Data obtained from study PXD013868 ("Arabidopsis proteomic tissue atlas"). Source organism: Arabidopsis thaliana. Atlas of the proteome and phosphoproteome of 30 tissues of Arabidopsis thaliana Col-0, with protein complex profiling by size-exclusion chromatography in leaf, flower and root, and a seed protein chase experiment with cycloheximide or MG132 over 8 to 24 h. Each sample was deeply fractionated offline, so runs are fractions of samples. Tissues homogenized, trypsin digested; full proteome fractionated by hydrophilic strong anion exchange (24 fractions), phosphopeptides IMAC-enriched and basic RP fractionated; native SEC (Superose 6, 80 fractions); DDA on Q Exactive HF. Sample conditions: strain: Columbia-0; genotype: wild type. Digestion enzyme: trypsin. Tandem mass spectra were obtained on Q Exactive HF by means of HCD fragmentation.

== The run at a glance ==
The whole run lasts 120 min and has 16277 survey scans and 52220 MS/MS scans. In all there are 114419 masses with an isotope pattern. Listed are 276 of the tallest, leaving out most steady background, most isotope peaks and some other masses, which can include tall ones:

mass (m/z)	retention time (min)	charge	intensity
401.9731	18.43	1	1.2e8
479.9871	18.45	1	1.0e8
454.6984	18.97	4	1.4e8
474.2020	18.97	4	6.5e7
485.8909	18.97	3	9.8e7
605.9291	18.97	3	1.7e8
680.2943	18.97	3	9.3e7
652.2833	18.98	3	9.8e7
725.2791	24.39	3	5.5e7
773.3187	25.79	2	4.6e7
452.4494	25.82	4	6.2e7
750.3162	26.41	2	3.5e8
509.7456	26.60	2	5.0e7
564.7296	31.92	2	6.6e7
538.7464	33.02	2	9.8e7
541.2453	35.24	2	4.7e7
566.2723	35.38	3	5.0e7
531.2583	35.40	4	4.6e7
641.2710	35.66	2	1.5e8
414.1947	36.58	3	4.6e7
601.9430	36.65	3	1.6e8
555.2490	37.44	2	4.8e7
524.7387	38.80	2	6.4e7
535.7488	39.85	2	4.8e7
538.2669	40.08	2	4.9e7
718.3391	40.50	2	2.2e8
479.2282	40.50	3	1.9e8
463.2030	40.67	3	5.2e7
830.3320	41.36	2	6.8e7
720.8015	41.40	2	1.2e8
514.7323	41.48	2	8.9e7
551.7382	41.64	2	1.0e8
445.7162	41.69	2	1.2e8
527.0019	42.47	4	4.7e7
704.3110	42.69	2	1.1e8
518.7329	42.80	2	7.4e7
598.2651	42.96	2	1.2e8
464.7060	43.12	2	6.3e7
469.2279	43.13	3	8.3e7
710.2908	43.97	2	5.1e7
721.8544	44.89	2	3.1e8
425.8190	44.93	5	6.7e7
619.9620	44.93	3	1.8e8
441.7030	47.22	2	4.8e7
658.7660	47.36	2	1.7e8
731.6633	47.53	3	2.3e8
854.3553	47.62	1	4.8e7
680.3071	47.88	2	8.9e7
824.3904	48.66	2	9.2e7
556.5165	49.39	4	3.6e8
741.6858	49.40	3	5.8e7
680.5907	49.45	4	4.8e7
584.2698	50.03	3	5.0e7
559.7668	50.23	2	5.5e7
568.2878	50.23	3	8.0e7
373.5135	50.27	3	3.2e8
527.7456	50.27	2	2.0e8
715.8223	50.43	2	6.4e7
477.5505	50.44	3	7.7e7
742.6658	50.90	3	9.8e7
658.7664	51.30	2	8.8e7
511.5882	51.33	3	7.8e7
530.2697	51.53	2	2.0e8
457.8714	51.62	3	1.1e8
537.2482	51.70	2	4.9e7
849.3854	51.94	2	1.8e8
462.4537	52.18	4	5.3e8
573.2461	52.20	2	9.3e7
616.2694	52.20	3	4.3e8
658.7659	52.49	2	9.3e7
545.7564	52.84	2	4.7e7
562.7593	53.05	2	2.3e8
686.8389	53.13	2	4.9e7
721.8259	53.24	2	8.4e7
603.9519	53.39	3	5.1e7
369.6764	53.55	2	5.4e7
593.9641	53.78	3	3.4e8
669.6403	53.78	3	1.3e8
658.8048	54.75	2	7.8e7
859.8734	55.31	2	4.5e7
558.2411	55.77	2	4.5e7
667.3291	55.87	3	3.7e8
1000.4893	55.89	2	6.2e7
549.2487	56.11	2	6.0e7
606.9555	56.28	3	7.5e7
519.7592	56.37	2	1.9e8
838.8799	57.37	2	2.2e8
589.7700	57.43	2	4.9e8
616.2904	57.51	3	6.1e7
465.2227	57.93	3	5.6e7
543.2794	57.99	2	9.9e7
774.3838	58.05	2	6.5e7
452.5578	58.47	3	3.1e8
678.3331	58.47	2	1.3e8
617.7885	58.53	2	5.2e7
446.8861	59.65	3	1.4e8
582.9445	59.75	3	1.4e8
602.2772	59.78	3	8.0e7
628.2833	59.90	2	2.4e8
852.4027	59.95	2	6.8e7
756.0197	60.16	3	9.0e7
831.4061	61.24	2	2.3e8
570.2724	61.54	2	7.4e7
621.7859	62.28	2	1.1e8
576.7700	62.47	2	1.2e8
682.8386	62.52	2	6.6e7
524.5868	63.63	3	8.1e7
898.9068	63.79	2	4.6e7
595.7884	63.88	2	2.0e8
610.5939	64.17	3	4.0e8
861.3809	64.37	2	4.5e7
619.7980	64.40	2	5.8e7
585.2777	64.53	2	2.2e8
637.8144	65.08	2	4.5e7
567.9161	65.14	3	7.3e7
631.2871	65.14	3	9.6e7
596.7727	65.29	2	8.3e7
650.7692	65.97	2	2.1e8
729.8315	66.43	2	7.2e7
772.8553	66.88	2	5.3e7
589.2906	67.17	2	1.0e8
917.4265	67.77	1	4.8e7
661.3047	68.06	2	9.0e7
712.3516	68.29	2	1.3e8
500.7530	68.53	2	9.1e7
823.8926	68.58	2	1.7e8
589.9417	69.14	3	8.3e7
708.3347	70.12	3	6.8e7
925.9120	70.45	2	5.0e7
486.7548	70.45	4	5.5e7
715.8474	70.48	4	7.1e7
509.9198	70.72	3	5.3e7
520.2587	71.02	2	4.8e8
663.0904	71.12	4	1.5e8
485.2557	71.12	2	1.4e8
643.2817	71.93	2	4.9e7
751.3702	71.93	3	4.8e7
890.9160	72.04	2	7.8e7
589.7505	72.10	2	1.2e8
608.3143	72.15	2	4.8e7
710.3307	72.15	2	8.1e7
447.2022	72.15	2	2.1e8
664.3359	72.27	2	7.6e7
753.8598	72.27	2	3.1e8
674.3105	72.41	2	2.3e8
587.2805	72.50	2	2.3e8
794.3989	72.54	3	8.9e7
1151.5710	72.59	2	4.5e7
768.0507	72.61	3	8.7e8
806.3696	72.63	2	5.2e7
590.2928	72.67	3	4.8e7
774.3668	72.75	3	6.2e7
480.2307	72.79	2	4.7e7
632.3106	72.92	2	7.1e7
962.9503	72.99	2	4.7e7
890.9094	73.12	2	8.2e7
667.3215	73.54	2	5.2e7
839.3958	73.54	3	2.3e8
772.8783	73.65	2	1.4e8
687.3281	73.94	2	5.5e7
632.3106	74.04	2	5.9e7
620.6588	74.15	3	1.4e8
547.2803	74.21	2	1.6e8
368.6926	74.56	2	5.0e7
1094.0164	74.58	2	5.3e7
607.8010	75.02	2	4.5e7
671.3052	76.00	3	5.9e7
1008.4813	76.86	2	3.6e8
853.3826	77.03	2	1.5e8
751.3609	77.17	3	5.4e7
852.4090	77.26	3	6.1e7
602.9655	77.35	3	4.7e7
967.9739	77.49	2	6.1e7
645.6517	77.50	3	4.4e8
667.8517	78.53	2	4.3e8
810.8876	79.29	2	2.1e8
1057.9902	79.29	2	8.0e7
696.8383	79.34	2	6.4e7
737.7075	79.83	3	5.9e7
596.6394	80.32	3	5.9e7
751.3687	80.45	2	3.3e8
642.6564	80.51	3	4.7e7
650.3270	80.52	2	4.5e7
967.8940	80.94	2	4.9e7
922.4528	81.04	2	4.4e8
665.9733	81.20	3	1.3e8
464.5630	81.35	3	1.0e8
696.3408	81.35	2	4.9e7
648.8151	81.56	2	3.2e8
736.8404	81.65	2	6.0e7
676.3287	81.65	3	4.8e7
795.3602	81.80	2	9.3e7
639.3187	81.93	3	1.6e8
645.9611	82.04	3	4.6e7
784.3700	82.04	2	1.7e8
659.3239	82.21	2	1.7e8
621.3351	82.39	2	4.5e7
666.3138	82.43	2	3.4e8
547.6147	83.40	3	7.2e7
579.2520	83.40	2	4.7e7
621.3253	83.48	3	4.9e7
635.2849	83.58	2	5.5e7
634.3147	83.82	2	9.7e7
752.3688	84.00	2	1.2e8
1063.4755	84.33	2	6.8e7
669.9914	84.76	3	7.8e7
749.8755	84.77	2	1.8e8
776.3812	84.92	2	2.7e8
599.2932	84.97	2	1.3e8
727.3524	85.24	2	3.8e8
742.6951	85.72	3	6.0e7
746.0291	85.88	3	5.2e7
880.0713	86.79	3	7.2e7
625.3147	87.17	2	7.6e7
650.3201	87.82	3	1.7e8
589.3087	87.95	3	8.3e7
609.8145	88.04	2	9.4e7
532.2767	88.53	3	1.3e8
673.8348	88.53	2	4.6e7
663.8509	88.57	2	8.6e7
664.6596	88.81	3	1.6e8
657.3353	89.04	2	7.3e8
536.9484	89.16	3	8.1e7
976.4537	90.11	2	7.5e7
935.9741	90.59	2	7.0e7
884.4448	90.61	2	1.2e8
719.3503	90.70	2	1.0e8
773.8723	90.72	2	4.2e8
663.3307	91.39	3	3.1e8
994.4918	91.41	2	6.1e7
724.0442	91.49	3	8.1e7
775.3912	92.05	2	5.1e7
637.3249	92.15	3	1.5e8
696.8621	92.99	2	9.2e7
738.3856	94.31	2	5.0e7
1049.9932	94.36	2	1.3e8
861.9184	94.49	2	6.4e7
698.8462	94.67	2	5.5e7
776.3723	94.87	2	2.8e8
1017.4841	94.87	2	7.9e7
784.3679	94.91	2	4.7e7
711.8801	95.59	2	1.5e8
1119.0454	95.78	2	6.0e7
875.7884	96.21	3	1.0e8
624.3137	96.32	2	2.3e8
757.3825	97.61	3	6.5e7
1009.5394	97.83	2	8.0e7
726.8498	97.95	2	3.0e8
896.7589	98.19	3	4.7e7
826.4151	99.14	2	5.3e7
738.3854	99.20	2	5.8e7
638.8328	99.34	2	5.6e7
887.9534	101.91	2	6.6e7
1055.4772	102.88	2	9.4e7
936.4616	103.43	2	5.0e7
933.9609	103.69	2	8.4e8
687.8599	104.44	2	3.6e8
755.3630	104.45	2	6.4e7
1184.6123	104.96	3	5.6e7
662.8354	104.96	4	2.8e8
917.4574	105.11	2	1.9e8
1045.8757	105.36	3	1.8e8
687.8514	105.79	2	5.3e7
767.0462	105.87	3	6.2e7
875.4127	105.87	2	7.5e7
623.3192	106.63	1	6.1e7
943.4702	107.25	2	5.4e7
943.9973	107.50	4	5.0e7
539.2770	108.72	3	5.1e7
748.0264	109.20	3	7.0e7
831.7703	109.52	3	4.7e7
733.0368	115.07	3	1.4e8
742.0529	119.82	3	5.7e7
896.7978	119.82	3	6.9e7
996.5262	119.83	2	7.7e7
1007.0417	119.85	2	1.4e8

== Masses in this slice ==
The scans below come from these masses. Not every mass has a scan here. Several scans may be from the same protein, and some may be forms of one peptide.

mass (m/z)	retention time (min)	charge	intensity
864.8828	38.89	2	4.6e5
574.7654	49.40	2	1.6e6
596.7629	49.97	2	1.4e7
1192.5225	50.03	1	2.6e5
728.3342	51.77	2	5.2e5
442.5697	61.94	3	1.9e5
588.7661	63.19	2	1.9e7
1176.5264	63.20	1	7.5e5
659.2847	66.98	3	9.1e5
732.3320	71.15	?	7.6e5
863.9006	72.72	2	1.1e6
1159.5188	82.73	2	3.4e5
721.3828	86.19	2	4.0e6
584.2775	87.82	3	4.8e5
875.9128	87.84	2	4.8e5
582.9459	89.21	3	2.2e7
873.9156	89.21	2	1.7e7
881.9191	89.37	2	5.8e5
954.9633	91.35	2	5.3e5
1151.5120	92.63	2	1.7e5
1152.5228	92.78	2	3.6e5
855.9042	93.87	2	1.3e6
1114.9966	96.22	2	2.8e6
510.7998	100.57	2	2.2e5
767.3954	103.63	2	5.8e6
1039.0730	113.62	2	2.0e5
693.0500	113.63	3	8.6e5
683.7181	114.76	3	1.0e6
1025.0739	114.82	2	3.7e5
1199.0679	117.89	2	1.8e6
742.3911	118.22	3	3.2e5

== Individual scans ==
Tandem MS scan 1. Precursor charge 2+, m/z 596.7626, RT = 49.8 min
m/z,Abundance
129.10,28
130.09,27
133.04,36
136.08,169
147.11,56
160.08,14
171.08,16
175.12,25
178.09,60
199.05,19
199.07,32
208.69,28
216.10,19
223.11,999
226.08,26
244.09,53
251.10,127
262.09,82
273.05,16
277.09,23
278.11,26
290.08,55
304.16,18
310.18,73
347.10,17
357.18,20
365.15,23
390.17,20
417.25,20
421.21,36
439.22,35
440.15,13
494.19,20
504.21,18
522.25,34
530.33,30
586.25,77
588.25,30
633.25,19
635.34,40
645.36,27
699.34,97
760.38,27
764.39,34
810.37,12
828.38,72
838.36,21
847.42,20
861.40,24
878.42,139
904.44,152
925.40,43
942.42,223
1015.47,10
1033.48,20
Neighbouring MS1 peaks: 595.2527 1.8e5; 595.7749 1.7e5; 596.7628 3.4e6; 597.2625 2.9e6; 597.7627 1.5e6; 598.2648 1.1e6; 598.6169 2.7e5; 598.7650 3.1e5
Peptide: SYNELM[Oxidation]EYK
Chance of being right: 99%
Close rivals: nothing close
Protein: V-type proton ATPase subunit a3 (VHA-a3, Q8W4S4)
Ion assignments:
ion	m/z
y1-H2O	129.10
y1-NH3	130.09
imm. Y	136.08
y1	147.11
internal-NE-CO	216.10
a2	223.11
internal-NE-H2O	226.08
internal-NE	244.09
b2	251.10
internal-M[Oxidation]E	277.09
internal-YN	278.11
y2	310.18
internal-NEL	357.18
b3	365.15
internal-ELM[Oxidation]	390.17
y3-H2O	421.21
y3	439.22
internal-M[Oxidation]EY	440.15
b4	494.19
internal-NELM[Oxidation]	504.21
y4-CH4SO	522.25
y4	586.25
precursor-NH3++	588.25
y5-CH4SO	635.34
y5	699.34
y6-CH4SO	764.39
y6-H2O	810.37
y6	828.38
y7-CH4SO	878.42
y7-NH3	925.40
y7	942.42
Probable second peptide in the scan: C[Carbamidomethyl]EGSDDLLER, charge 2, m/z 597.26; its peaks: y1 175.12, b2 290.08, y2 304.16, y3 417.25, y4 530.33, y5 645.36, y6 760.38, y7 847.42, y8 904.44, y9 1033.48

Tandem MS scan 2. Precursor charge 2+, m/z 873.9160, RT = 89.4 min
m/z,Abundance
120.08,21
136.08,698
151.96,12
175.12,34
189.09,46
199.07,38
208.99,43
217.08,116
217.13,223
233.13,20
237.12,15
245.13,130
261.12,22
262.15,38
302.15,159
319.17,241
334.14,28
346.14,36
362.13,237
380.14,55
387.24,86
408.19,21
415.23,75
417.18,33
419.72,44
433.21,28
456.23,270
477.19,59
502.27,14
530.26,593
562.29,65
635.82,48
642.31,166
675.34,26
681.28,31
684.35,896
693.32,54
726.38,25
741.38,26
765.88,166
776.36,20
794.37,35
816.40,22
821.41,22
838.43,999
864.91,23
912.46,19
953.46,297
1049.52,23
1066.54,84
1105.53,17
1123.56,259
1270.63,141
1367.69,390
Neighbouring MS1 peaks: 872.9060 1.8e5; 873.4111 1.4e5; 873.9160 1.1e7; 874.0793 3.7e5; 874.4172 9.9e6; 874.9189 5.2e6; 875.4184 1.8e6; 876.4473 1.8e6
Peptide: DTYPFGLDPVWHGSR
Chance of being right: 99%
Close rivals: nothing close
Protein: V-type proton ATPase subunit a3 (VHA-a3, Q8W4S4)
Ion assignments:
ion	m/z
imm. F	120.08
imm. Y	136.08
y1	175.12
a2	189.09
b2-H2O	199.07
b2	217.08
internal-PF-CO	217.13
internal-YP-CO	233.13
internal-PF	245.13
internal-YP	261.12
y2	262.15
internal-PFG	302.15
y3	319.17
b3-H2O	362.13
b3	380.14
internal-YPF	408.19
internal-PFGL	415.23
y7++	419.72
internal-FGLD	433.21
y4	456.23
internal-PFGLD	530.26
y10++	562.29
y11++	635.82
y5	642.31
y12-H2O++	675.34
b6	681.28
y12++	684.35
y6	741.38
y13++	765.88
b7-H2O	776.36
b7	794.37
y14++	816.40
y7-NH3	821.41
y7	838.43
precursor-H2O++	864.91
y8	953.46
y9-NH3	1049.52
y9	1066.54
b10	1105.53
y10	1123.56
y11	1270.63
y12	1367.69

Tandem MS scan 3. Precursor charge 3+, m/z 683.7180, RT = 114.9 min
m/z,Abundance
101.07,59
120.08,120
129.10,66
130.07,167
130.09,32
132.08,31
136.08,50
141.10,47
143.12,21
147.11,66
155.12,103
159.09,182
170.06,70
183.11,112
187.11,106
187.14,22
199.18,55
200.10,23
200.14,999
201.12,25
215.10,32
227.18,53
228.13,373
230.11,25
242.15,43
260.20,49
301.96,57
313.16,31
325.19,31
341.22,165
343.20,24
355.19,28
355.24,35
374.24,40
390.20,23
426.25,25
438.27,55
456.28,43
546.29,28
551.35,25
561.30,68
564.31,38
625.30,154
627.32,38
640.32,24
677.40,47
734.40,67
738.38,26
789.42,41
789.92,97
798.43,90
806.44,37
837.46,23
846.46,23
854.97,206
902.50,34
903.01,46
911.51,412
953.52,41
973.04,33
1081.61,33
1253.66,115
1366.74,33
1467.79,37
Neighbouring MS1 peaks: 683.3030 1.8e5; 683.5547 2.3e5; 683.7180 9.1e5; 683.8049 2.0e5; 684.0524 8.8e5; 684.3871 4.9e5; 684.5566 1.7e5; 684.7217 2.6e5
Peptide: NILLQTIGDKFELW[Trp->Kynurenin]NLK
Chance of being right: 90%
Close rivals: nothing close
Protein: V-type proton ATPase subunit a3 (VHA-a3, Q8W4S4)
Ion assignments:
ion	m/z
imm. Q	101.07
imm. F	120.08
y1-H2O	129.10
y1-NH3	130.09
y1	147.11
imm. W	159.09
internal-IL-CO	199.18
a2	200.14
internal-IL	227.18
b2	228.13
internal-QT	230.11
internal-LQ	242.15
y2	260.20
internal-LQT-H2O	325.19
b3	341.22
internal-LQT	343.20
internal-LLQ	355.24
y3	374.24
internal-LLQT	456.28
y4	564.31
y10++	627.32
y5	677.40
y12++	734.40
y6-NH3	789.42
y13-NH3++	789.92
y13++	798.43
y6	806.44
y14-NH3++	846.46
y14++	854.97
y15-H2O++	902.50
y15-NH3++	903.01
y15++	911.51
y7	953.52
y8	1081.61
y10	1253.66
y11	1366.74
y12	1467.79

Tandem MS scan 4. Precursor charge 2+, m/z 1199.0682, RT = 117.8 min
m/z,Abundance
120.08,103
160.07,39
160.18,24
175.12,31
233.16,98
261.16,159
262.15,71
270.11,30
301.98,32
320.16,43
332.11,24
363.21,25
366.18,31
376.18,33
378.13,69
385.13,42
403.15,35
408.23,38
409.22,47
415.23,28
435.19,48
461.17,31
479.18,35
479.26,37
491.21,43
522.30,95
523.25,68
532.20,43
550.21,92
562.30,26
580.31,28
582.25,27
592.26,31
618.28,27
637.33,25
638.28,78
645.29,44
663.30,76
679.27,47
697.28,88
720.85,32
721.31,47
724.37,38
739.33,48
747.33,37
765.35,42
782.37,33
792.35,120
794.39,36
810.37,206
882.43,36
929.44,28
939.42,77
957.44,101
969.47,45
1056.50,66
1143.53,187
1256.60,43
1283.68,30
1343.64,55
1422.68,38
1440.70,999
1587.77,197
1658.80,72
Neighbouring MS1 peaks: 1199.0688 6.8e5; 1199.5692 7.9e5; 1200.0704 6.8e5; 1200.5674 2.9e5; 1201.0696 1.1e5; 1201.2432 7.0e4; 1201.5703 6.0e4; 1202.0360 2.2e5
Peptide: FLFDDTAFPSLSSSASSDLFSR
Chance of being right: 99%
Close rivals: nothing close
Protein: Auxin transport protein BIG (BIG, Q9SRU2)
Ion assignments:
ion	m/z
imm. F	120.08
y1	175.12
a2	233.16
b2	261.16
y2	262.15
internal-TAF	320.16
internal-DDT	332.11
internal-LFD	376.18
internal-FDD	378.13
internal-DDTA	403.15
b3	408.23
y3	409.22
internal-DTAF	435.19
internal-FDDT	479.18
internal-LFDD	491.21
y4	522.30
b4	523.25
y5	637.33
b5	638.28
y14++	720.85
b6-H2O	721.31
y6	724.37
b6	739.33
a7	782.37
b7-H2O	792.35
y15++	794.39
b7	810.37
y8	882.43
a8	929.44
b8-H2O	939.42
b8	957.44
y9	969.47
y10	1056.50
y11	1143.53
y12	1256.60
y13	1343.64
y14-H2O	1422.68
y14	1440.70
y15	1587.77
y16	1658.80

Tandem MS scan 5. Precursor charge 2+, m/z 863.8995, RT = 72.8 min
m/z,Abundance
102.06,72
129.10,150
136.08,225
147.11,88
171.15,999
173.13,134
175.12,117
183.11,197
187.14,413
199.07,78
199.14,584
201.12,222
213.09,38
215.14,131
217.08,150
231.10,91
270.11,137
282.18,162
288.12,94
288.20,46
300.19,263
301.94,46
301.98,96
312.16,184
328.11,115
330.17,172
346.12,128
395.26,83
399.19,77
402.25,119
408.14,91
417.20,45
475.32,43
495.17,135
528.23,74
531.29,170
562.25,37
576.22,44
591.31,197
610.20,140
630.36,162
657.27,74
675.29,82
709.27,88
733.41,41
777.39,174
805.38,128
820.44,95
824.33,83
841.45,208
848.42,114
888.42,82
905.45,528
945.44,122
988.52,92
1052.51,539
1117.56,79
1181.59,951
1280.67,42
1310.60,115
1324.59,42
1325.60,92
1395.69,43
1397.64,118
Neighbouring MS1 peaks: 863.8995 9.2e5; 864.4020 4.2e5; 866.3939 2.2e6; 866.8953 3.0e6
Peptide: VTESEEFGAM[Oxidation]VENLR
Chance of being right: 99%
Close rivals: nothing close
Protein: RAF-like serine/threonine-protein kinase 20 (RAF20, Q9SAJ2)
Ion assignments:
ion	m/z
imm. E	102.06
a2	173.13
y1	175.12
b2-H2O	183.11
b2	201.12
y2	288.20
b3-H2O	312.16
internal-ESE-H2O	328.11
b3	330.17
internal-ESE	346.12
b4-H2O	399.19
y3	402.25
b4	417.20
b5-H2O	528.23
y4	531.29
y5	630.36
b6-H2O	657.27
b6	675.29
y6	777.39
y8-CH4SO	841.45
y7	848.42
y8-NH3	888.42
y8	905.45
y9-CH4SO	988.52
y9	1052.51
y10-CH4SO	1117.56
y11	1310.60
y12	1397.64

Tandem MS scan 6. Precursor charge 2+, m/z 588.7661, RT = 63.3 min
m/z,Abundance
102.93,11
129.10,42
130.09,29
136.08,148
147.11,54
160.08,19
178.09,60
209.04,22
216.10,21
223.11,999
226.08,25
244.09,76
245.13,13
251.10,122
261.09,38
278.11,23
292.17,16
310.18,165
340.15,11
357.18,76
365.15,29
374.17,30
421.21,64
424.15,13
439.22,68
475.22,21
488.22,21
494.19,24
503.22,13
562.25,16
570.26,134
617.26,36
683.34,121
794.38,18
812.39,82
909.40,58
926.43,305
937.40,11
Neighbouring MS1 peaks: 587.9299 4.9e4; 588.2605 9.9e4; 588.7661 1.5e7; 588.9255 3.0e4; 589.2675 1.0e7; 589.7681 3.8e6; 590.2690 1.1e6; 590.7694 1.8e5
Against scan 1, the neutral mass is about 15.99 Da lighter. Recurring here: scan 1's b2, b3, b4, y1, y2 and y3. Moved by the same mass: scan 1's y4 to 570.26, y5 to 683.34, y6 to 812.39, y7 to 926.43.
Peptide: SYNELMEYK
Chance of being right: 99%
Close rivals: nothing close
Protein: V-type proton ATPase subunit a3 (VHA-a3, Q8W4S4)
Ion assignments:
ion	m/z
y1-H2O	129.10
y1-NH3	130.09
imm. Y	136.08
y1	147.11
internal-NE-CO	216.10
a2	223.11
internal-NE-H2O	226.08
internal-NE	244.09
internal-LM	245.13
b2	251.10
internal-ME	261.09
internal-YN	278.11
y2-H2O	292.17
y2	310.18
internal-NEL	357.18
b3	365.15
internal-ELM	374.17
y3-H2O	421.21
internal-MEY	424.15
y3	439.22
internal-NELM	488.22
b4	494.19
internal-ELME	503.22
y4	570.26
y5	683.34
y6-H2O	794.38
y6	812.39
y7-NH3	909.40
y7	926.43

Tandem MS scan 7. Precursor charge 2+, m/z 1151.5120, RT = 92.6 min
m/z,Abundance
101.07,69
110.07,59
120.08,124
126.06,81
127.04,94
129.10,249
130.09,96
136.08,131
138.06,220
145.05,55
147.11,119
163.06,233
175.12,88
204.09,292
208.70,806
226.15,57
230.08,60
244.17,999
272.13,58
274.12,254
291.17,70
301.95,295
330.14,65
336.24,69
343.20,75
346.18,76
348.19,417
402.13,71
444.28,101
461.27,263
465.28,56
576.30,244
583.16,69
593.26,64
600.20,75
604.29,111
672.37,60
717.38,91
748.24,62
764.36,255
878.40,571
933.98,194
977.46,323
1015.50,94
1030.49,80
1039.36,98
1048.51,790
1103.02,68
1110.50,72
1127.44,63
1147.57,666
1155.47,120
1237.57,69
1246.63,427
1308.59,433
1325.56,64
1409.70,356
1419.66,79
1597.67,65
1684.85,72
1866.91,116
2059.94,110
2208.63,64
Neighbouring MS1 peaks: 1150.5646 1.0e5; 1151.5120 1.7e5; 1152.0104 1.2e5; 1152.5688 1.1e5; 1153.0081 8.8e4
Peptide: NDGDSEFQYVVAVNGMDIGSGK
Chance of being right: 90%
Close rivals: nothing close
Protein: RAF-like serine/threonine-protein kinase 20 (RAF20, Q9SAJ2)
Ion assignments:
ion	m/z
imm. Q	101.07
imm. F	120.08
y1-H2O	129.10
y1-NH3	130.09
imm. Y	136.08
y1	147.11
b2	230.08
y3	291.17
y4	348.19
b4	402.13
y5	461.27
y6	576.30
b6-H2O	600.20
b7-NH3	748.24
y8	764.36
y9	878.40
y10	977.46
y11-H2O	1030.49
b9-NH3	1039.36
y11	1048.51
y12	1147.57
b10	1155.47
y13	1246.63
b12	1325.56
y14	1409.70
y16	1684.85

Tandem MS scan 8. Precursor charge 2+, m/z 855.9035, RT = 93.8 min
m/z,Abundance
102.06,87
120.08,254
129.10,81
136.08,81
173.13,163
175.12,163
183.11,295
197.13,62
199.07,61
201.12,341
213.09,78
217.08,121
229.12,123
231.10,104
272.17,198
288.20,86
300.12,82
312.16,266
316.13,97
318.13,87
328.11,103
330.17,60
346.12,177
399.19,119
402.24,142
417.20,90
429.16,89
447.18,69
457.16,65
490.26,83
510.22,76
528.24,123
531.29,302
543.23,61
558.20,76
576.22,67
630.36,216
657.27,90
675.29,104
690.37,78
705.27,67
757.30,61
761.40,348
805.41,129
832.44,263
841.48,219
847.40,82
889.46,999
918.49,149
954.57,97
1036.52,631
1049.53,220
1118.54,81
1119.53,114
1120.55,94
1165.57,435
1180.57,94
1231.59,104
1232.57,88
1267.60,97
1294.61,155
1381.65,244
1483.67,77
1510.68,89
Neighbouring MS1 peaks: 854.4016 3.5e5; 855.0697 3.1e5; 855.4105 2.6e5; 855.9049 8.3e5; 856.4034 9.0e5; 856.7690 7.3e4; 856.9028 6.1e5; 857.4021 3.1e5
Against scan 5, this peptide measures about 15.99 Da lighter. Recurring here: that scan's b3, b4, b6, y1, y2, y3, y4 and y5. Moved by the same mass: that scan's y6 to 761.40, y7 to 832.44, y8 to 889.46, y9 to 1036.52, y11 to 1294.61.
Peptide: VTESEEFGAMVENLR
Chance of being right: 99%
Close rivals: nothing close
Protein: RAF-like serine/threonine-protein kinase 20 (RAF20, Q9SAJ2)
Ion assignments:
ion	m/z
imm. E	102.06
imm. F	120.08
a2	173.13
y1	175.12
b2-H2O	183.11
internal-ES-H2O	199.07
b2	201.12
internal-ES	217.08
internal-VE	229.12
y2	288.20
internal-TES-H2O	300.12
b3-H2O	312.16
internal-TES	318.13
internal-ESE-H2O	328.11
b3	330.17
internal-ESE	346.12
b4-H2O	399.19
y3	402.24
b4	417.20
internal-TESE	447.18
b5-H2O	528.24
y4	531.29
y5	630.36
b6-H2O	657.27
b6	675.29
y6	761.40
y7	832.44
y8	889.46
y9	1036.52
y10	1165.57
y11	1294.61
y12	1381.65
y13	1510.68

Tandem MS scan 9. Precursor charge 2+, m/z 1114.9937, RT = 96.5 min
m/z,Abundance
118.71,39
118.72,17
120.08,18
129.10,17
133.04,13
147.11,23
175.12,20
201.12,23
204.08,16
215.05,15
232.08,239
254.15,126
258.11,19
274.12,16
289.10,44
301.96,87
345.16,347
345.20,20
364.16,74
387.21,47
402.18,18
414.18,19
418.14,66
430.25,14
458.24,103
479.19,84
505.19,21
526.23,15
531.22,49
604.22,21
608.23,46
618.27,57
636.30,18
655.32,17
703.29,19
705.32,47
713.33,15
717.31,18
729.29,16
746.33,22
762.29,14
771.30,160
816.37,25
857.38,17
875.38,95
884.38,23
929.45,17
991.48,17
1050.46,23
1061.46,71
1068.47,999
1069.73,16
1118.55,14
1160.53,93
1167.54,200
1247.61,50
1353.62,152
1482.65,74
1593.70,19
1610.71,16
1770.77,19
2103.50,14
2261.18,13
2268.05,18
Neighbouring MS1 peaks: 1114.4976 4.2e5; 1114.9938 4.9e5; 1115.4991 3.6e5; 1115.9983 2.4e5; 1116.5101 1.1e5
Peptide: AC[Carbamidomethyl]ILC[Carbamidomethyl]QEWVPSIYEDGC[Carbamidomethyl]K isolated at M+1
Chance of being right: 99%
Close rivals: nothing close
Protein: Auxin transport protein BIG (BIG, Q9SRU2)
Ion assignments:
ion	m/z
y1-H2O	129.10
imm. C(cam)	133.04
y1	147.11
internal-SI	201.12
a2	204.08
b2	232.08
internal-QE	258.11
internal-C[Carbamidomethyl]I	274.12
internal-C[Carbamidomethyl]Q	289.10
b3	345.16
y3	364.16
internal-C[Carbamidomethyl]IL	387.21
internal-LC[Carbamidomethyl]Q	402.18
internal-C[Carbamidomethyl]QE	418.14
a4	430.25
b4	458.24
y4	479.19
internal-LC[Carbamidomethyl]QE	531.22
internal-C[Carbamidomethyl]QEW	604.22
y5	608.23
b5	618.27
b6	746.33
y6	771.30
b7-H2O	857.38
b7	875.38
y7	884.38
y9-H2O	1050.46
b8	1061.46
y9	1068.47
b9	1160.53
y10	1167.54
y11	1353.62
y12	1482.65
y13-NH3	1593.70
y13	1610.71
y14	1770.77

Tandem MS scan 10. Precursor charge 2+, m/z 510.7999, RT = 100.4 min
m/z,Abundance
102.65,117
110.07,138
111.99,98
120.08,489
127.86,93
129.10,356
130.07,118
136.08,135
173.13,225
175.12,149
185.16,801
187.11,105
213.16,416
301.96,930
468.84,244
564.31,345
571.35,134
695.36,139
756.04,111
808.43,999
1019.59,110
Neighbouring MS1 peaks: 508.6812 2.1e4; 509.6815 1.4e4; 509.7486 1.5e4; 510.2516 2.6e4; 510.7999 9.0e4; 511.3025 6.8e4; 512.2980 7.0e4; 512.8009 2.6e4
Peptide: IVLMFLER
Chance of being right: 99%
Close rivals: nothing close
Protein: Auxin transport protein BIG (BIG, Q9SRU2)
Ion assignments:
ion	m/z
imm. F	120.08
y1	175.12
a2	185.16
b2	213.16
y4	564.31
y5	695.36
y6	808.43

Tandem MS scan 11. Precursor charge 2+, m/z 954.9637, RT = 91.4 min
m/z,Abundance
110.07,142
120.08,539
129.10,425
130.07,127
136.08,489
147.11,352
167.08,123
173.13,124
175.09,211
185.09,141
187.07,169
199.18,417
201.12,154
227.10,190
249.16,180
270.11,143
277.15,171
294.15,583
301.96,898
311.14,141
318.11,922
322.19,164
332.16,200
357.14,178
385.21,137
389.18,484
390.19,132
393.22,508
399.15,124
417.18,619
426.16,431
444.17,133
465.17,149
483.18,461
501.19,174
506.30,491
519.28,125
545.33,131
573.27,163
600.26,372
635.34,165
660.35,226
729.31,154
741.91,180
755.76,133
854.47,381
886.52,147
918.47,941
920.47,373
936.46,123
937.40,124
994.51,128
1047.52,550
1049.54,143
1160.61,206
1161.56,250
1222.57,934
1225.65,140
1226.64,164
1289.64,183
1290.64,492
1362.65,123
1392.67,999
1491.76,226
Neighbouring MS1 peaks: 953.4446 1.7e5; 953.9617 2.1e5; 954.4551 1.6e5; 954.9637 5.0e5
Peptide: EGTSSGVELEPWEIVM[Oxidation]K isolated at M+2
Chance of being right: 99%
Close rivals: nothing close
Protein: Auxin transport protein BIG (BIG, Q9SRU2)
Ion assignments:
ion	m/z
y1-H2O	129.10
y1	147.11
b2	187.07
b3-H2O	270.11
y2	294.15
b4-H2O	357.14
y3	393.22
b5-H2O	444.17
b6-H2O	501.19
y4	506.30
b7-H2O	600.26
y5	635.34
b8-H2O	729.31
y7	918.47
y8	1047.52
y9	1160.61
y10-CH4SO	1225.65
y10-CH4SO 13C	1226.64
y10	1289.64
y10 13C	1290.64

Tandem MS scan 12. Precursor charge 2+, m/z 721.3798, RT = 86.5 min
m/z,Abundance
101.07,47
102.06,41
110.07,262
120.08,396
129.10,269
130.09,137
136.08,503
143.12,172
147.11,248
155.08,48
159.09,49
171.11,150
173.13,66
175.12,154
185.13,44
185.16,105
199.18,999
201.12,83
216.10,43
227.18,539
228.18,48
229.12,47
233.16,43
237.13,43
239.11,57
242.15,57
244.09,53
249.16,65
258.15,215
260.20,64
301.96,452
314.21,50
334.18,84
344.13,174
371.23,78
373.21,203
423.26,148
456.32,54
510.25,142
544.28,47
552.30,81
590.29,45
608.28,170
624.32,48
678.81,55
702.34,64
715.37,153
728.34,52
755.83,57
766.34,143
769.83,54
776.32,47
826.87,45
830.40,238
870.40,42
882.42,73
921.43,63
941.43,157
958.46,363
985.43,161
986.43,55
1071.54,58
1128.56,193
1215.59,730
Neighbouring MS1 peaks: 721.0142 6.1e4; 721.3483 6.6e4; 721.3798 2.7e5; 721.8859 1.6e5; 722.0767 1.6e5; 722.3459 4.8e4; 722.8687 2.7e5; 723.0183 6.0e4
Peptide: LLSGLQDYEYLK
Chance of being right: 99%
Close rivals: nothing close
Protein: F27F5.22 (Q9MAJ5)
Ion assignments:
ion	m/z
imm. Q	101.07
imm. E	102.06
y1-H2O	129.10
y1-NH3	130.09
imm. Y	136.08
internal-GL-CO	143.12
y1	147.11
internal-GL	171.11
internal-LS-CO	173.13
a2	199.18
internal-LS	201.12
internal-QD-CO	216.10
b2	227.18
internal-LQ	242.15
internal-QD	244.09
internal-LSG	258.15
y2	260.20
b3	314.21
b4	371.23
y3	423.26
y4	552.30
y5	715.37
y6	830.40
y7-NH3	941.43
y7	958.46
y8	1071.54
y9	1128.56
y10	1215.59

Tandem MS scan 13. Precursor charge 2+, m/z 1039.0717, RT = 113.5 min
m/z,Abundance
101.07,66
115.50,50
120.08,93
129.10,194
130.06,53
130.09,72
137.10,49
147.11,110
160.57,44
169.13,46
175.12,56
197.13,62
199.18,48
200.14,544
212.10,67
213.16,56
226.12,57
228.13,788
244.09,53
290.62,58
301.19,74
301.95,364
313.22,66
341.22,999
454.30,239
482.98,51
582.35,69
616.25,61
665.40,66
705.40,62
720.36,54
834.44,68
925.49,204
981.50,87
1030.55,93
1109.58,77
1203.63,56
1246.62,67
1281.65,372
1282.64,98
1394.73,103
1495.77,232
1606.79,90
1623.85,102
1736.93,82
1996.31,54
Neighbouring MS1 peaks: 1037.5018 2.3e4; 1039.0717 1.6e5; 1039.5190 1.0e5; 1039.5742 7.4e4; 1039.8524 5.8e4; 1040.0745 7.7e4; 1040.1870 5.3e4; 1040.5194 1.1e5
Against scan 3, this peptide measures about 28.00 Da heavier. Recurring here: scan 3's b2, b3 and y1. Moved by the same mass: that scan's y5 to 705.40, y6 to 834.44, y7 to 981.50, y8 to 1109.58, y10 to 1281.65.
Peptide: NILLQTIGDKFELW[Dioxidation]NLK
Chance of being right: 85%
Close rivals: nothing close
Protein: V-type proton ATPase subunit a3 (VHA-a3, Q8W4S4)
Ion assignments:
ion	m/z
imm. Q	101.07
imm. F	120.08
y1-H2O	129.10
y1-NH3	130.09
y1	147.11
a2	200.14
b2	228.13
a3	313.22
b3	341.22
b4	454.30
b5	582.35
b6-H2O	665.40
y5	705.40
y6	834.44
y15++	925.49
y7	981.50
precursor-NH3++	1030.55
y8	1109.58
y10	1281.65
y11	1394.73
y12	1495.77
y13-NH3	1606.79
y13	1623.85
y14	1736.93

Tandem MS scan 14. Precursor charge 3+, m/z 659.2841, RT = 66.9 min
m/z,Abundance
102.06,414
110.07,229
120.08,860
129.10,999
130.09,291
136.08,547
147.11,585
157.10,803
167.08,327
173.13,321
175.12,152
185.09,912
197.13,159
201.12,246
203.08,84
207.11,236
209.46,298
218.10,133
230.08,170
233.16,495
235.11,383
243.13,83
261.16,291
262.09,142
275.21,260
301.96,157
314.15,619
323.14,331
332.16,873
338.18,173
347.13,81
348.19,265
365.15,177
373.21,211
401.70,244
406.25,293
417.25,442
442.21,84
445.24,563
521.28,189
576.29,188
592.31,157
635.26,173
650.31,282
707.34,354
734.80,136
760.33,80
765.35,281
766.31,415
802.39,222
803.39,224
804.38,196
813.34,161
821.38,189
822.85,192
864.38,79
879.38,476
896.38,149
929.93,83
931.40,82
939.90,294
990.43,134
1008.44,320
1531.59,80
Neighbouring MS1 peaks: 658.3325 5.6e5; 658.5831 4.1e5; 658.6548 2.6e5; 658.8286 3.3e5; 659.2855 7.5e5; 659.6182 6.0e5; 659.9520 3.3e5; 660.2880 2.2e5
Peptide: PSFIFDNM[Oxidation]ENDEDMKK
Chance of being right: 99%
Close rivals: nothing close
Protein: Auxin transport protein BIG (BIG, Q9SRU2)
Ion assignments:
ion	m/z
imm. E	102.06
imm. F	120.08
y1-H2O	129.10
y1-NH3	130.09
y1	147.11
a2	157.10
b2-H2O	167.08
b2	185.09
internal-SF-CO	207.11
internal-DN	230.08
internal-FI-CO	233.16
internal-SF	235.11
internal-FI	261.16
internal-NM[Oxidation]	262.09
y2	275.21
b3-H2O	314.15
b3	332.16
internal-SFI	348.19
y3	406.25
a4	417.25
b4	445.24
y4	521.28
b5	592.31
y10++	635.26
y5	650.31
b6	707.34
y6	765.35
y12++	766.31
b7	821.38
y13++	822.85
y14-CH4SO++	864.38
y7	879.38
y14++	896.38
y15-NH3++	931.40
y15++	939.90
y8-H2O	990.43
y8	1008.44
y12	1531.59

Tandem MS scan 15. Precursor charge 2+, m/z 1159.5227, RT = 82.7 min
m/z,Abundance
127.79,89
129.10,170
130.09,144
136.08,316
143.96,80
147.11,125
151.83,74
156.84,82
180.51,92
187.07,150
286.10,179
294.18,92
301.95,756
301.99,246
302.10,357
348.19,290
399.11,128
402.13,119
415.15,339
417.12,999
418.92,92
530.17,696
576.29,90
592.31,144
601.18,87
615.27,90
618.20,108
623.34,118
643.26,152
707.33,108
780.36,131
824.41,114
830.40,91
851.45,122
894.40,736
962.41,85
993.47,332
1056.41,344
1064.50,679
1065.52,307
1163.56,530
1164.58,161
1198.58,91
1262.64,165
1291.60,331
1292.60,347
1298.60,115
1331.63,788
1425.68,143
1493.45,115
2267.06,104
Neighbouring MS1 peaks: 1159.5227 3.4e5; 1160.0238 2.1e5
Against scan 7, the neutral mass is about 16.02 Da heavier. Shared peaks include scan 7's b4, y1 and y4. Shifted by that mass: that scan's y10 to 993.47, y13 to 1262.64.
Peptide: NDGDSEFQYVVAVNGM[Oxidation]DIGSGK
Chance of being right: 90%
Close rivals: nothing close
Protein: RAF-like serine/threonine-protein kinase 20 (RAF20, Q9SAJ2)
Ion assignments:
ion	m/z
y1-H2O	129.10
y1-NH3	130.09
imm. Y	136.08
y1	147.11
y4	348.19
b4	402.13
b6-NH3	601.18
b6	618.20
y8	780.36
y9-CH4SO	830.40
y9	894.40
y10	993.47
b9	1056.41
y11	1064.50
y12	1163.56
y13	1262.64
y14	1425.68

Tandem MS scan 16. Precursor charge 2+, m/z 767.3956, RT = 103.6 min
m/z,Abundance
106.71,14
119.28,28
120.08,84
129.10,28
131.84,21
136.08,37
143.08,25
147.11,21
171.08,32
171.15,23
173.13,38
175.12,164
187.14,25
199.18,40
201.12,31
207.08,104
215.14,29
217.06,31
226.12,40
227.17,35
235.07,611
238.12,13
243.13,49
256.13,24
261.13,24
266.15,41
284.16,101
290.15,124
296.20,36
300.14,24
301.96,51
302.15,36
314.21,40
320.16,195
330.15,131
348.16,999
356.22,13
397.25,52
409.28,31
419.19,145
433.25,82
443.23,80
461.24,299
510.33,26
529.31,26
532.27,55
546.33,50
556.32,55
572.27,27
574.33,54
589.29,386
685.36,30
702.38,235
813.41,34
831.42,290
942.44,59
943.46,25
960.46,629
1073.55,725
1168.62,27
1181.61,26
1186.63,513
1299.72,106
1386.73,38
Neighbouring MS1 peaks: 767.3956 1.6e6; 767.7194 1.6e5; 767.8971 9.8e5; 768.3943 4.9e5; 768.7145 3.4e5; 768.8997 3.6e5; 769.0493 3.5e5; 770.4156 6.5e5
Peptide: M[Oxidation]SLLLEELGIEDR
Chance of being right: 99%
Close rivals: nothing close
Protein: Auxin transport protein BIG (BIG, Q9SRU2)
Ion assignments:
ion	m/z
b2-CH4SO	171.08
internal-SL-CO	173.13
y1	175.12
internal-LL-CO	199.18
internal-SL	201.12
a2	207.08
internal-LE-CO	215.14
b2-H2O	217.06
internal-LL	227.17
b2	235.07
internal-LE	243.13
b3-CH4SO	284.16
y2	290.15
internal-SLL-H2O	296.20
internal-SLL	314.21
a3	320.16
b3-H2O	330.15
b3	348.16
internal-LLE	356.22
b4-CH4SO	397.25
y3	419.19
a4	433.25
b4-H2O	443.23
b4	461.24
b5-CH4SO	510.33
y4	532.27
a5	546.33
b5-H2O	556.32
b5	574.33
y5	589.29
b6-H2O	685.36
y6	702.38
y7-H2O	813.41
y7	831.42
y8-H2O	942.44
y8	960.46
y9	1073.55
y10-H2O	1168.62
y10	1186.63
y11	1299.72

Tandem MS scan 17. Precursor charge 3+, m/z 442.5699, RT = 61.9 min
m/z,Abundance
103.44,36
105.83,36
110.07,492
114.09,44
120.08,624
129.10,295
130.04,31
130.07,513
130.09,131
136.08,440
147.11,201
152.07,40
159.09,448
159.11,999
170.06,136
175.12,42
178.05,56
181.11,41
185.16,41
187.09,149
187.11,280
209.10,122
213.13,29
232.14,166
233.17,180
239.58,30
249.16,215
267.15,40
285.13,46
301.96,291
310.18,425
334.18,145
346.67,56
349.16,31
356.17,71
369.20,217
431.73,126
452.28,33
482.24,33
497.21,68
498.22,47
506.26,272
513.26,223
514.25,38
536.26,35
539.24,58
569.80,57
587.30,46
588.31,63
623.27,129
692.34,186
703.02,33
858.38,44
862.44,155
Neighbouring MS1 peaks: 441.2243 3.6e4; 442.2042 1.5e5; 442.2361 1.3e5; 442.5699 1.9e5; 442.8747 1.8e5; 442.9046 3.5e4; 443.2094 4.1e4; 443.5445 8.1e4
Peptide: SVIYGLWHHGR isolated at M+1
Chance of being right: 99%
Close rivals: nothing close
Protein: Auxin transport protein BIG (BIG, Q9SRU2)
Ion assignments:
ion	m/z
imm. H	110.07
imm. Y	136.08
imm. W	159.09
a2	159.11
y1	175.12
b2	187.11
y2	232.14
internal-IYG	334.18
y5++	346.67
y3	369.20
y7++	431.73
y4	506.26
y8++	513.26
y9++	569.80
y5	692.34
y7	862.44

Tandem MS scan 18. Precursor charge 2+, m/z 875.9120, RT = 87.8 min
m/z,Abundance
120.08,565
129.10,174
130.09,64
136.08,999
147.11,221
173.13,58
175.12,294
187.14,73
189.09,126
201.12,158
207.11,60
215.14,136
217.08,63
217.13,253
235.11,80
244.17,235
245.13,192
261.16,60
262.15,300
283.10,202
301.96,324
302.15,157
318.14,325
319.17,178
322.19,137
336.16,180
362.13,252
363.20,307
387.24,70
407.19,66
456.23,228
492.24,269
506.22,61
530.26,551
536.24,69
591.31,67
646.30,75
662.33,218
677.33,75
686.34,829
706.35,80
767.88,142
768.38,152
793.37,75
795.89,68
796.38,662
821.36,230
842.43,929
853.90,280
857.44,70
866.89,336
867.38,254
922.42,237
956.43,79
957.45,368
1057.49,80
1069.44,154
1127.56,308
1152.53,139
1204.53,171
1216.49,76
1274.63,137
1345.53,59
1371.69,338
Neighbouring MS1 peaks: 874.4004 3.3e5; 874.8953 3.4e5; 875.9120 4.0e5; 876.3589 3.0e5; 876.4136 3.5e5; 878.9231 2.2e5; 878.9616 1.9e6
Relative to scan 2, this peptide measures about 3.99 Da heavier. Shared peaks include scan 2's b2, y1, y2, y3 and y4. Moved by the same mass: scan 2's y5 to 646.30, y7 to 842.43, y8 to 957.45, y10 to 1127.56, y11 to 1274.63.
Peptide: DTYPFGLDPVW[Trp->Kynurenin]HGSR
Chance of being right: 90%
Close rivals: nothing close
Protein: V-type proton ATPase subunit a3 (VHA-a3, Q8W4S4)
Ion assignments:
ion	m/z
imm. F	120.08
imm. Y	136.08
y1	175.12
a2	189.09
b2	217.08
y2-NH3	245.13
y2	262.15
y3-NH3	302.15
y3	319.17
b3-H2O	362.13
y4	456.23
internal-PFGLD	530.26
y5	646.30
y12-H2O++	677.33
y12++	686.34
y13++	767.88
y13++ 13C	768.38
y7	842.43
y8	957.45
y10	1127.56
y11	1274.63
y12	1371.69

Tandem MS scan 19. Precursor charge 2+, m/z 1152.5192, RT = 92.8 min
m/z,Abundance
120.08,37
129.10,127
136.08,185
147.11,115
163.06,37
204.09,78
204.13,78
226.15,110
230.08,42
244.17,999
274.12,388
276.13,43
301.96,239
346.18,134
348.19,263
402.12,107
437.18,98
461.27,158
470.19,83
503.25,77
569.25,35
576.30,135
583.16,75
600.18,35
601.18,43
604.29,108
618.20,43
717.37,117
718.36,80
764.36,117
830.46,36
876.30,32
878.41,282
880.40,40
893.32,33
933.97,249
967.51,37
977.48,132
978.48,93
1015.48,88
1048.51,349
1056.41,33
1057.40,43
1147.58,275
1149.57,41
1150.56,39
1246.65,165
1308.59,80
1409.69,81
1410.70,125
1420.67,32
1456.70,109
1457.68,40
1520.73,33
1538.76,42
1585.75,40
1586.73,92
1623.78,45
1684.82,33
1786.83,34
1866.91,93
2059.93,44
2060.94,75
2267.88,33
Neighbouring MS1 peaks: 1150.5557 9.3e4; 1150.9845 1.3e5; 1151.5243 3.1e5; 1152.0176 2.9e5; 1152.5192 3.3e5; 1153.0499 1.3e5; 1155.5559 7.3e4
Peptide: NDGDSEFQYVVAVNGMDIGSGK isolated at M+2
Chance of being right: 99%
Close rivals: nothing close
Protein: RAF-like serine/threonine-protein kinase 20 (RAF20, Q9SAJ2)
Ion assignments:
ion	m/z
imm. F	120.08
y1-H2O	129.10
imm. Y	136.08
y1	147.11
y2	204.13
b2	230.08
y4	348.19
b4	402.12
y5	461.27
y6	576.30
b6-H2O	600.18
b6-NH3	601.18
b6	618.20
y8	764.36
b8-NH3	876.30
y9	878.41
b8	893.32
y10	977.48
y11	1048.51
b9	1056.41
b9 13C	1057.40
y12	1147.58
y13	1246.65
y14	1409.69
y14 13C	1410.70
y15-NH3	1520.73
y16	1684.82

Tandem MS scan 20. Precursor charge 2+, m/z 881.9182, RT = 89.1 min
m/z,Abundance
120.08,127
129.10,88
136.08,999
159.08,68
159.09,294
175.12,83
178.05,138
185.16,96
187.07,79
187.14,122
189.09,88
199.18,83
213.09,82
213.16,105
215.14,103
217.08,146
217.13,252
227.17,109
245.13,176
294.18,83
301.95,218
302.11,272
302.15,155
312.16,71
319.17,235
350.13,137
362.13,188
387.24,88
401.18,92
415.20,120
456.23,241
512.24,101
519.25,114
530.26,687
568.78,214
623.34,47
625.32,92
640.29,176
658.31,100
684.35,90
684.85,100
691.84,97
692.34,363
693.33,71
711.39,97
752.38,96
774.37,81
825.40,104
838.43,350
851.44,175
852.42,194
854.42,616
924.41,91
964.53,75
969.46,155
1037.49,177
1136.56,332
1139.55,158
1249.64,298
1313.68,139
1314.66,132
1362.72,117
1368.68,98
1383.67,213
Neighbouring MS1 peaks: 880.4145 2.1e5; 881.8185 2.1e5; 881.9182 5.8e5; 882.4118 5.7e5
Compared with scan 2, this peptide measures about 16.00 Da heavier. Recurring here: that scan's b2, y1, y3 and y4. Shifted by that mass: that scan's y5 to 658.31, y7 to 854.42, y8 to 969.46, y10 to 1139.55, y12 to 1383.67.
Peptide: DTYPFGLDPVW[Oxidation]HGSR
Chance of being right: 75%
Close rivals: nothing close
Protein: V-type proton ATPase subunit a3 (VHA-a3, Q8W4S4), if the peptide is right
Ion assignments:
ion	m/z
imm. F	120.08
imm. Y	136.08
imm. W	159.09
y1	175.12
a2	189.09
internal-DP	213.09
b2	217.08
y2-NH3	245.13
y3-NH3	302.15
internal-DPV	312.16
y3	319.17
b3-H2O	362.13
y4	456.23
internal-PFGLD	530.26
y5-H2O	640.29
y5	658.31
y12++	692.34
y7	854.42
y8	969.46
y10	1139.55
y12	1383.67

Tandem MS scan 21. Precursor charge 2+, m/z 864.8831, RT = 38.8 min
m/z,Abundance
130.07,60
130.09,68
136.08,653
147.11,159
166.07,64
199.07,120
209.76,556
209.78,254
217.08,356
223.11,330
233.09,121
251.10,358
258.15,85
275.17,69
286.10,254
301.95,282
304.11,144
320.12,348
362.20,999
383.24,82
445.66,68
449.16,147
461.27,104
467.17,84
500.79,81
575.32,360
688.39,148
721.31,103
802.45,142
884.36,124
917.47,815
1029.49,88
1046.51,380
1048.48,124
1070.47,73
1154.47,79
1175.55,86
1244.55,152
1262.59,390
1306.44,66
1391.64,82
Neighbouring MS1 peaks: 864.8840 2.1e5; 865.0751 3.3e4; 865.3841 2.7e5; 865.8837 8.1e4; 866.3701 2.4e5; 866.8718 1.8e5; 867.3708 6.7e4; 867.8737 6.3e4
Peptide: YSSESEEN[Deamidated]NLNVSQK
Chance of being right: 90%
Close rivals: YSSESEENN[Deamidated]LNVSQK, 5%
The peaks do not settle the modification site.
Protein: Auxin transport protein BIG (BIG, Q9SRU2)
Ion assignments for the first candidate:
ion	m/z
y1-NH3	130.09
imm. Y	136.08
y1	147.11
internal-SE-H2O	199.07
internal-SE	217.08
a2	223.11
b2-H2O	233.09
b2	251.10
y2-NH3	258.15
y2	275.17
internal-SSE-H2O	286.10
internal-SSE	304.11
b3-H2O	320.12
y3	362.20
b4-H2O	449.16
y4	461.27
b4	467.17
y5	575.32
y6	688.39
y7	802.45
y8	917.47
y9-NH3	1029.49
y9	1046.51
b10	1154.47
y10	1175.55
y11	1262.59
y12	1391.64

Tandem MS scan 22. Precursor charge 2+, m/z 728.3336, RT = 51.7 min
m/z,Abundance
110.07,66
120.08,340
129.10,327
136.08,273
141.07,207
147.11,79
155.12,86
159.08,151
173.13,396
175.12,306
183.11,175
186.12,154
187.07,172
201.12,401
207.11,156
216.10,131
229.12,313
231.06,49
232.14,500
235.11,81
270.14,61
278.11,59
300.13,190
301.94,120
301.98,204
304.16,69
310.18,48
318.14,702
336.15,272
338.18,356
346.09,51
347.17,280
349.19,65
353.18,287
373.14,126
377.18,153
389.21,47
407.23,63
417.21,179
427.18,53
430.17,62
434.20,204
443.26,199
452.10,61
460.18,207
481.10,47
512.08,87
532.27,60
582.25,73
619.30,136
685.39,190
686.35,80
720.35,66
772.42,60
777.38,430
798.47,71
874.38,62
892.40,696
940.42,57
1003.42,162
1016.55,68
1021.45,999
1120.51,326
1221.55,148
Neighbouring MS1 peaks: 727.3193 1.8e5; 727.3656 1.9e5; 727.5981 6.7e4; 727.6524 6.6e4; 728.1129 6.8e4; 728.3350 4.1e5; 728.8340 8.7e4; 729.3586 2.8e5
Peptide: FSTVEN[Deamidated]GTSDIER
Chance of being right: 99%
Close rivals: nothing close
Protein: RAF-like serine/threonine-protein kinase 20 (RAF20, Q9SAJ2)
Ion assignments:
ion	m/z
imm. F	120.08
internal-GT-H2O	141.07
internal-GT	159.08
internal-TV-CO	173.13
y1	175.12
internal-TV-H2O	183.11
internal-TV	201.12
a2	207.11
internal-VE	229.12
b2	235.11
y2	304.16
b3-H2O	318.14
b3	336.15
b4-H2O	417.21
y4	532.27
y5	619.30
y6	720.35
y7	777.38
y8-H2O	874.38
y8	892.40
y9-H2O	1003.42
y9	1021.45
y10	1120.51
y11	1221.55

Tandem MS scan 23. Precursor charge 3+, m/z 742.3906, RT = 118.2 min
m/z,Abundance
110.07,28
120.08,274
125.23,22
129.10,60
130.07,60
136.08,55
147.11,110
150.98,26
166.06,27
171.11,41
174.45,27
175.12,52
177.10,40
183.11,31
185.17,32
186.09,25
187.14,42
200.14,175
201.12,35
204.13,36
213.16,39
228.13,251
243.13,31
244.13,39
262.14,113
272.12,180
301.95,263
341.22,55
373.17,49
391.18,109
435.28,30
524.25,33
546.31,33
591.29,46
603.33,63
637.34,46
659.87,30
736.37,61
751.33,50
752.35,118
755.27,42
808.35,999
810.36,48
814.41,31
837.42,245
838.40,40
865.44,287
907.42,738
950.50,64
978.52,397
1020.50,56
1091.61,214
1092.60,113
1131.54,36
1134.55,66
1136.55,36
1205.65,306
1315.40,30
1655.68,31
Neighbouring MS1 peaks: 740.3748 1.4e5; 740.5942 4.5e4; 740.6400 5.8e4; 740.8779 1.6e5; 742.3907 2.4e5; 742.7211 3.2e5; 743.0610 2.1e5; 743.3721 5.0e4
Peptide: LDTGHIDILLNIVGC[Carbamidomethyl]SIEDK
Chance of being right: 99%
Close rivals: nothing close
Protein: Auxin transport protein BIG (BIG, Q9SRU2)
Ion assignments:
ion	m/z
imm. H	110.07
y1-H2O	129.10
y1	147.11
internal-IV-CO	185.17
internal-LN-CO	200.14
a2	201.12
internal-IV	213.16
internal-LN	228.13
internal-IE	243.13
y2-H2O	244.13
y2	262.14
internal-LLN	341.22
y3-H2O	373.17
y3	391.18
b5	524.25
b10++	546.31
y5	591.29
b11++	603.33
b6	637.34
b12++	659.87
y6	751.33
y7	808.35
b8	865.44
y8	907.42
b9	978.52
y9	1020.50
b10	1091.61
y10	1134.55
b11	1205.65

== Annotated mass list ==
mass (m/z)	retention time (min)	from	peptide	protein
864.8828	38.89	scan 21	YSSESEEN[Deamidated]NLNVSQK (site uncertain)	BIG
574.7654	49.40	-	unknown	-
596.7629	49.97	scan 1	SYNELM[Oxidation]EYK	VHA-a3
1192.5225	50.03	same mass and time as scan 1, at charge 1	SYNELM[Oxidation]EYK	VHA-a3
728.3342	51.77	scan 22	FSTVEN[Deamidated]GTSDIER	RAF20
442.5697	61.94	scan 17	SVIYGLWHHGR isolated at M+1	BIG
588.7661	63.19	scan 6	SYNELMEYK	VHA-a3
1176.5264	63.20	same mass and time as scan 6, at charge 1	SYNELMEYK	VHA-a3
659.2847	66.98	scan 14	PSFIFDNM[Oxidation]ENDEDMKK	BIG
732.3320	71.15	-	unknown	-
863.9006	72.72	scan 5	VTESEEFGAM[Oxidation]VENLR	RAF20
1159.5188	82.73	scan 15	NDGDSEFQYVVAVNGM[Oxidation]DIGSGK	RAF20
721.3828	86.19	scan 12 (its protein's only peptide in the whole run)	LLSGLQDYEYLK	F27F5.22 (Q9MAJ5) (rests on one peptide)
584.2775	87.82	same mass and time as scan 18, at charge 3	DTYPFGLDPVW[Trp->Kynurenin]HGSR	VHA-a3
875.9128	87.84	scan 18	DTYPFGLDPVW[Trp->Kynurenin]HGSR	VHA-a3
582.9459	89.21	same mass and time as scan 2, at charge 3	DTYPFGLDPVWHGSR	VHA-a3
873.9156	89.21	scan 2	DTYPFGLDPVWHGSR	VHA-a3
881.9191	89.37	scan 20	DTYPFGLDPVW[Oxidation]HGSR (uncertain)	VHA-a3, if the peptide is right
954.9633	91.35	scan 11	EGTSSGVELEPWEIVM[Oxidation]K isolated at M+2	BIG
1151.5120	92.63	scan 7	NDGDSEFQYVVAVNGMDIGSGK	RAF20
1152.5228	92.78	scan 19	NDGDSEFQYVVAVNGMDIGSGK isolated at M+2	RAF20
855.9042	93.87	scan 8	VTESEEFGAMVENLR	RAF20
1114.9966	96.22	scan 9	AC[Carbamidomethyl]ILC[Carbamidomethyl]QEWVPSIYEDGC[Carbamidomethyl]K isolated at M+1	BIG
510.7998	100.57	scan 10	IVLMFLER	BIG
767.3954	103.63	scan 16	M[Oxidation]SLLLEELGIEDR	BIG
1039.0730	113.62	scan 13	NILLQTIGDKFELW[Dioxidation]NLK	VHA-a3
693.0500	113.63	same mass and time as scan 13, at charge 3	NILLQTIGDKFELW[Dioxidation]NLK	VHA-a3
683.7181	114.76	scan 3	NILLQTIGDKFELW[Trp->Kynurenin]NLK	VHA-a3
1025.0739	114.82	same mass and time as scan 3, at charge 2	NILLQTIGDKFELW[Trp->Kynurenin]NLK	VHA-a3
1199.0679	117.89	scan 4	FLFDDTAFPSLSSSASSDLFSR	BIG
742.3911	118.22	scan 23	LDTGHIDILLNIVGC[Carbamidomethyl]SIEDK	BIG

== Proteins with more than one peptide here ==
- Scans 1, 2, 3, 6, 13 and 18: 3 peptides of V-type proton ATPase subunit a3 (VHA-a3, Q8W4S4). These scans cover residues 130-138, 303-319 and 522-536 of its 821 residues. Scan 20 may belong here too.
- Scans 4, 9, 10, 11, 14, 16, 17, 21 and 23: 9 peptides of Auxin transport protein BIG (BIG, Q9SRU2). These scans cover residues 11-32, 570-587, 589-608, 1704-1716, 3222-3232, 3523-3538, 3848-3862, 4422-4429 and 5021-5037 of its 5098 residues.
- Scans 5, 7, 8, 15, 19 and 22: 3 peptides of RAF-like serine/threonine-protein kinase 20 (RAF20, Q9SAJ2). These scans cover residues 115-127, 291-312 and 912-926 of its 1248 residues.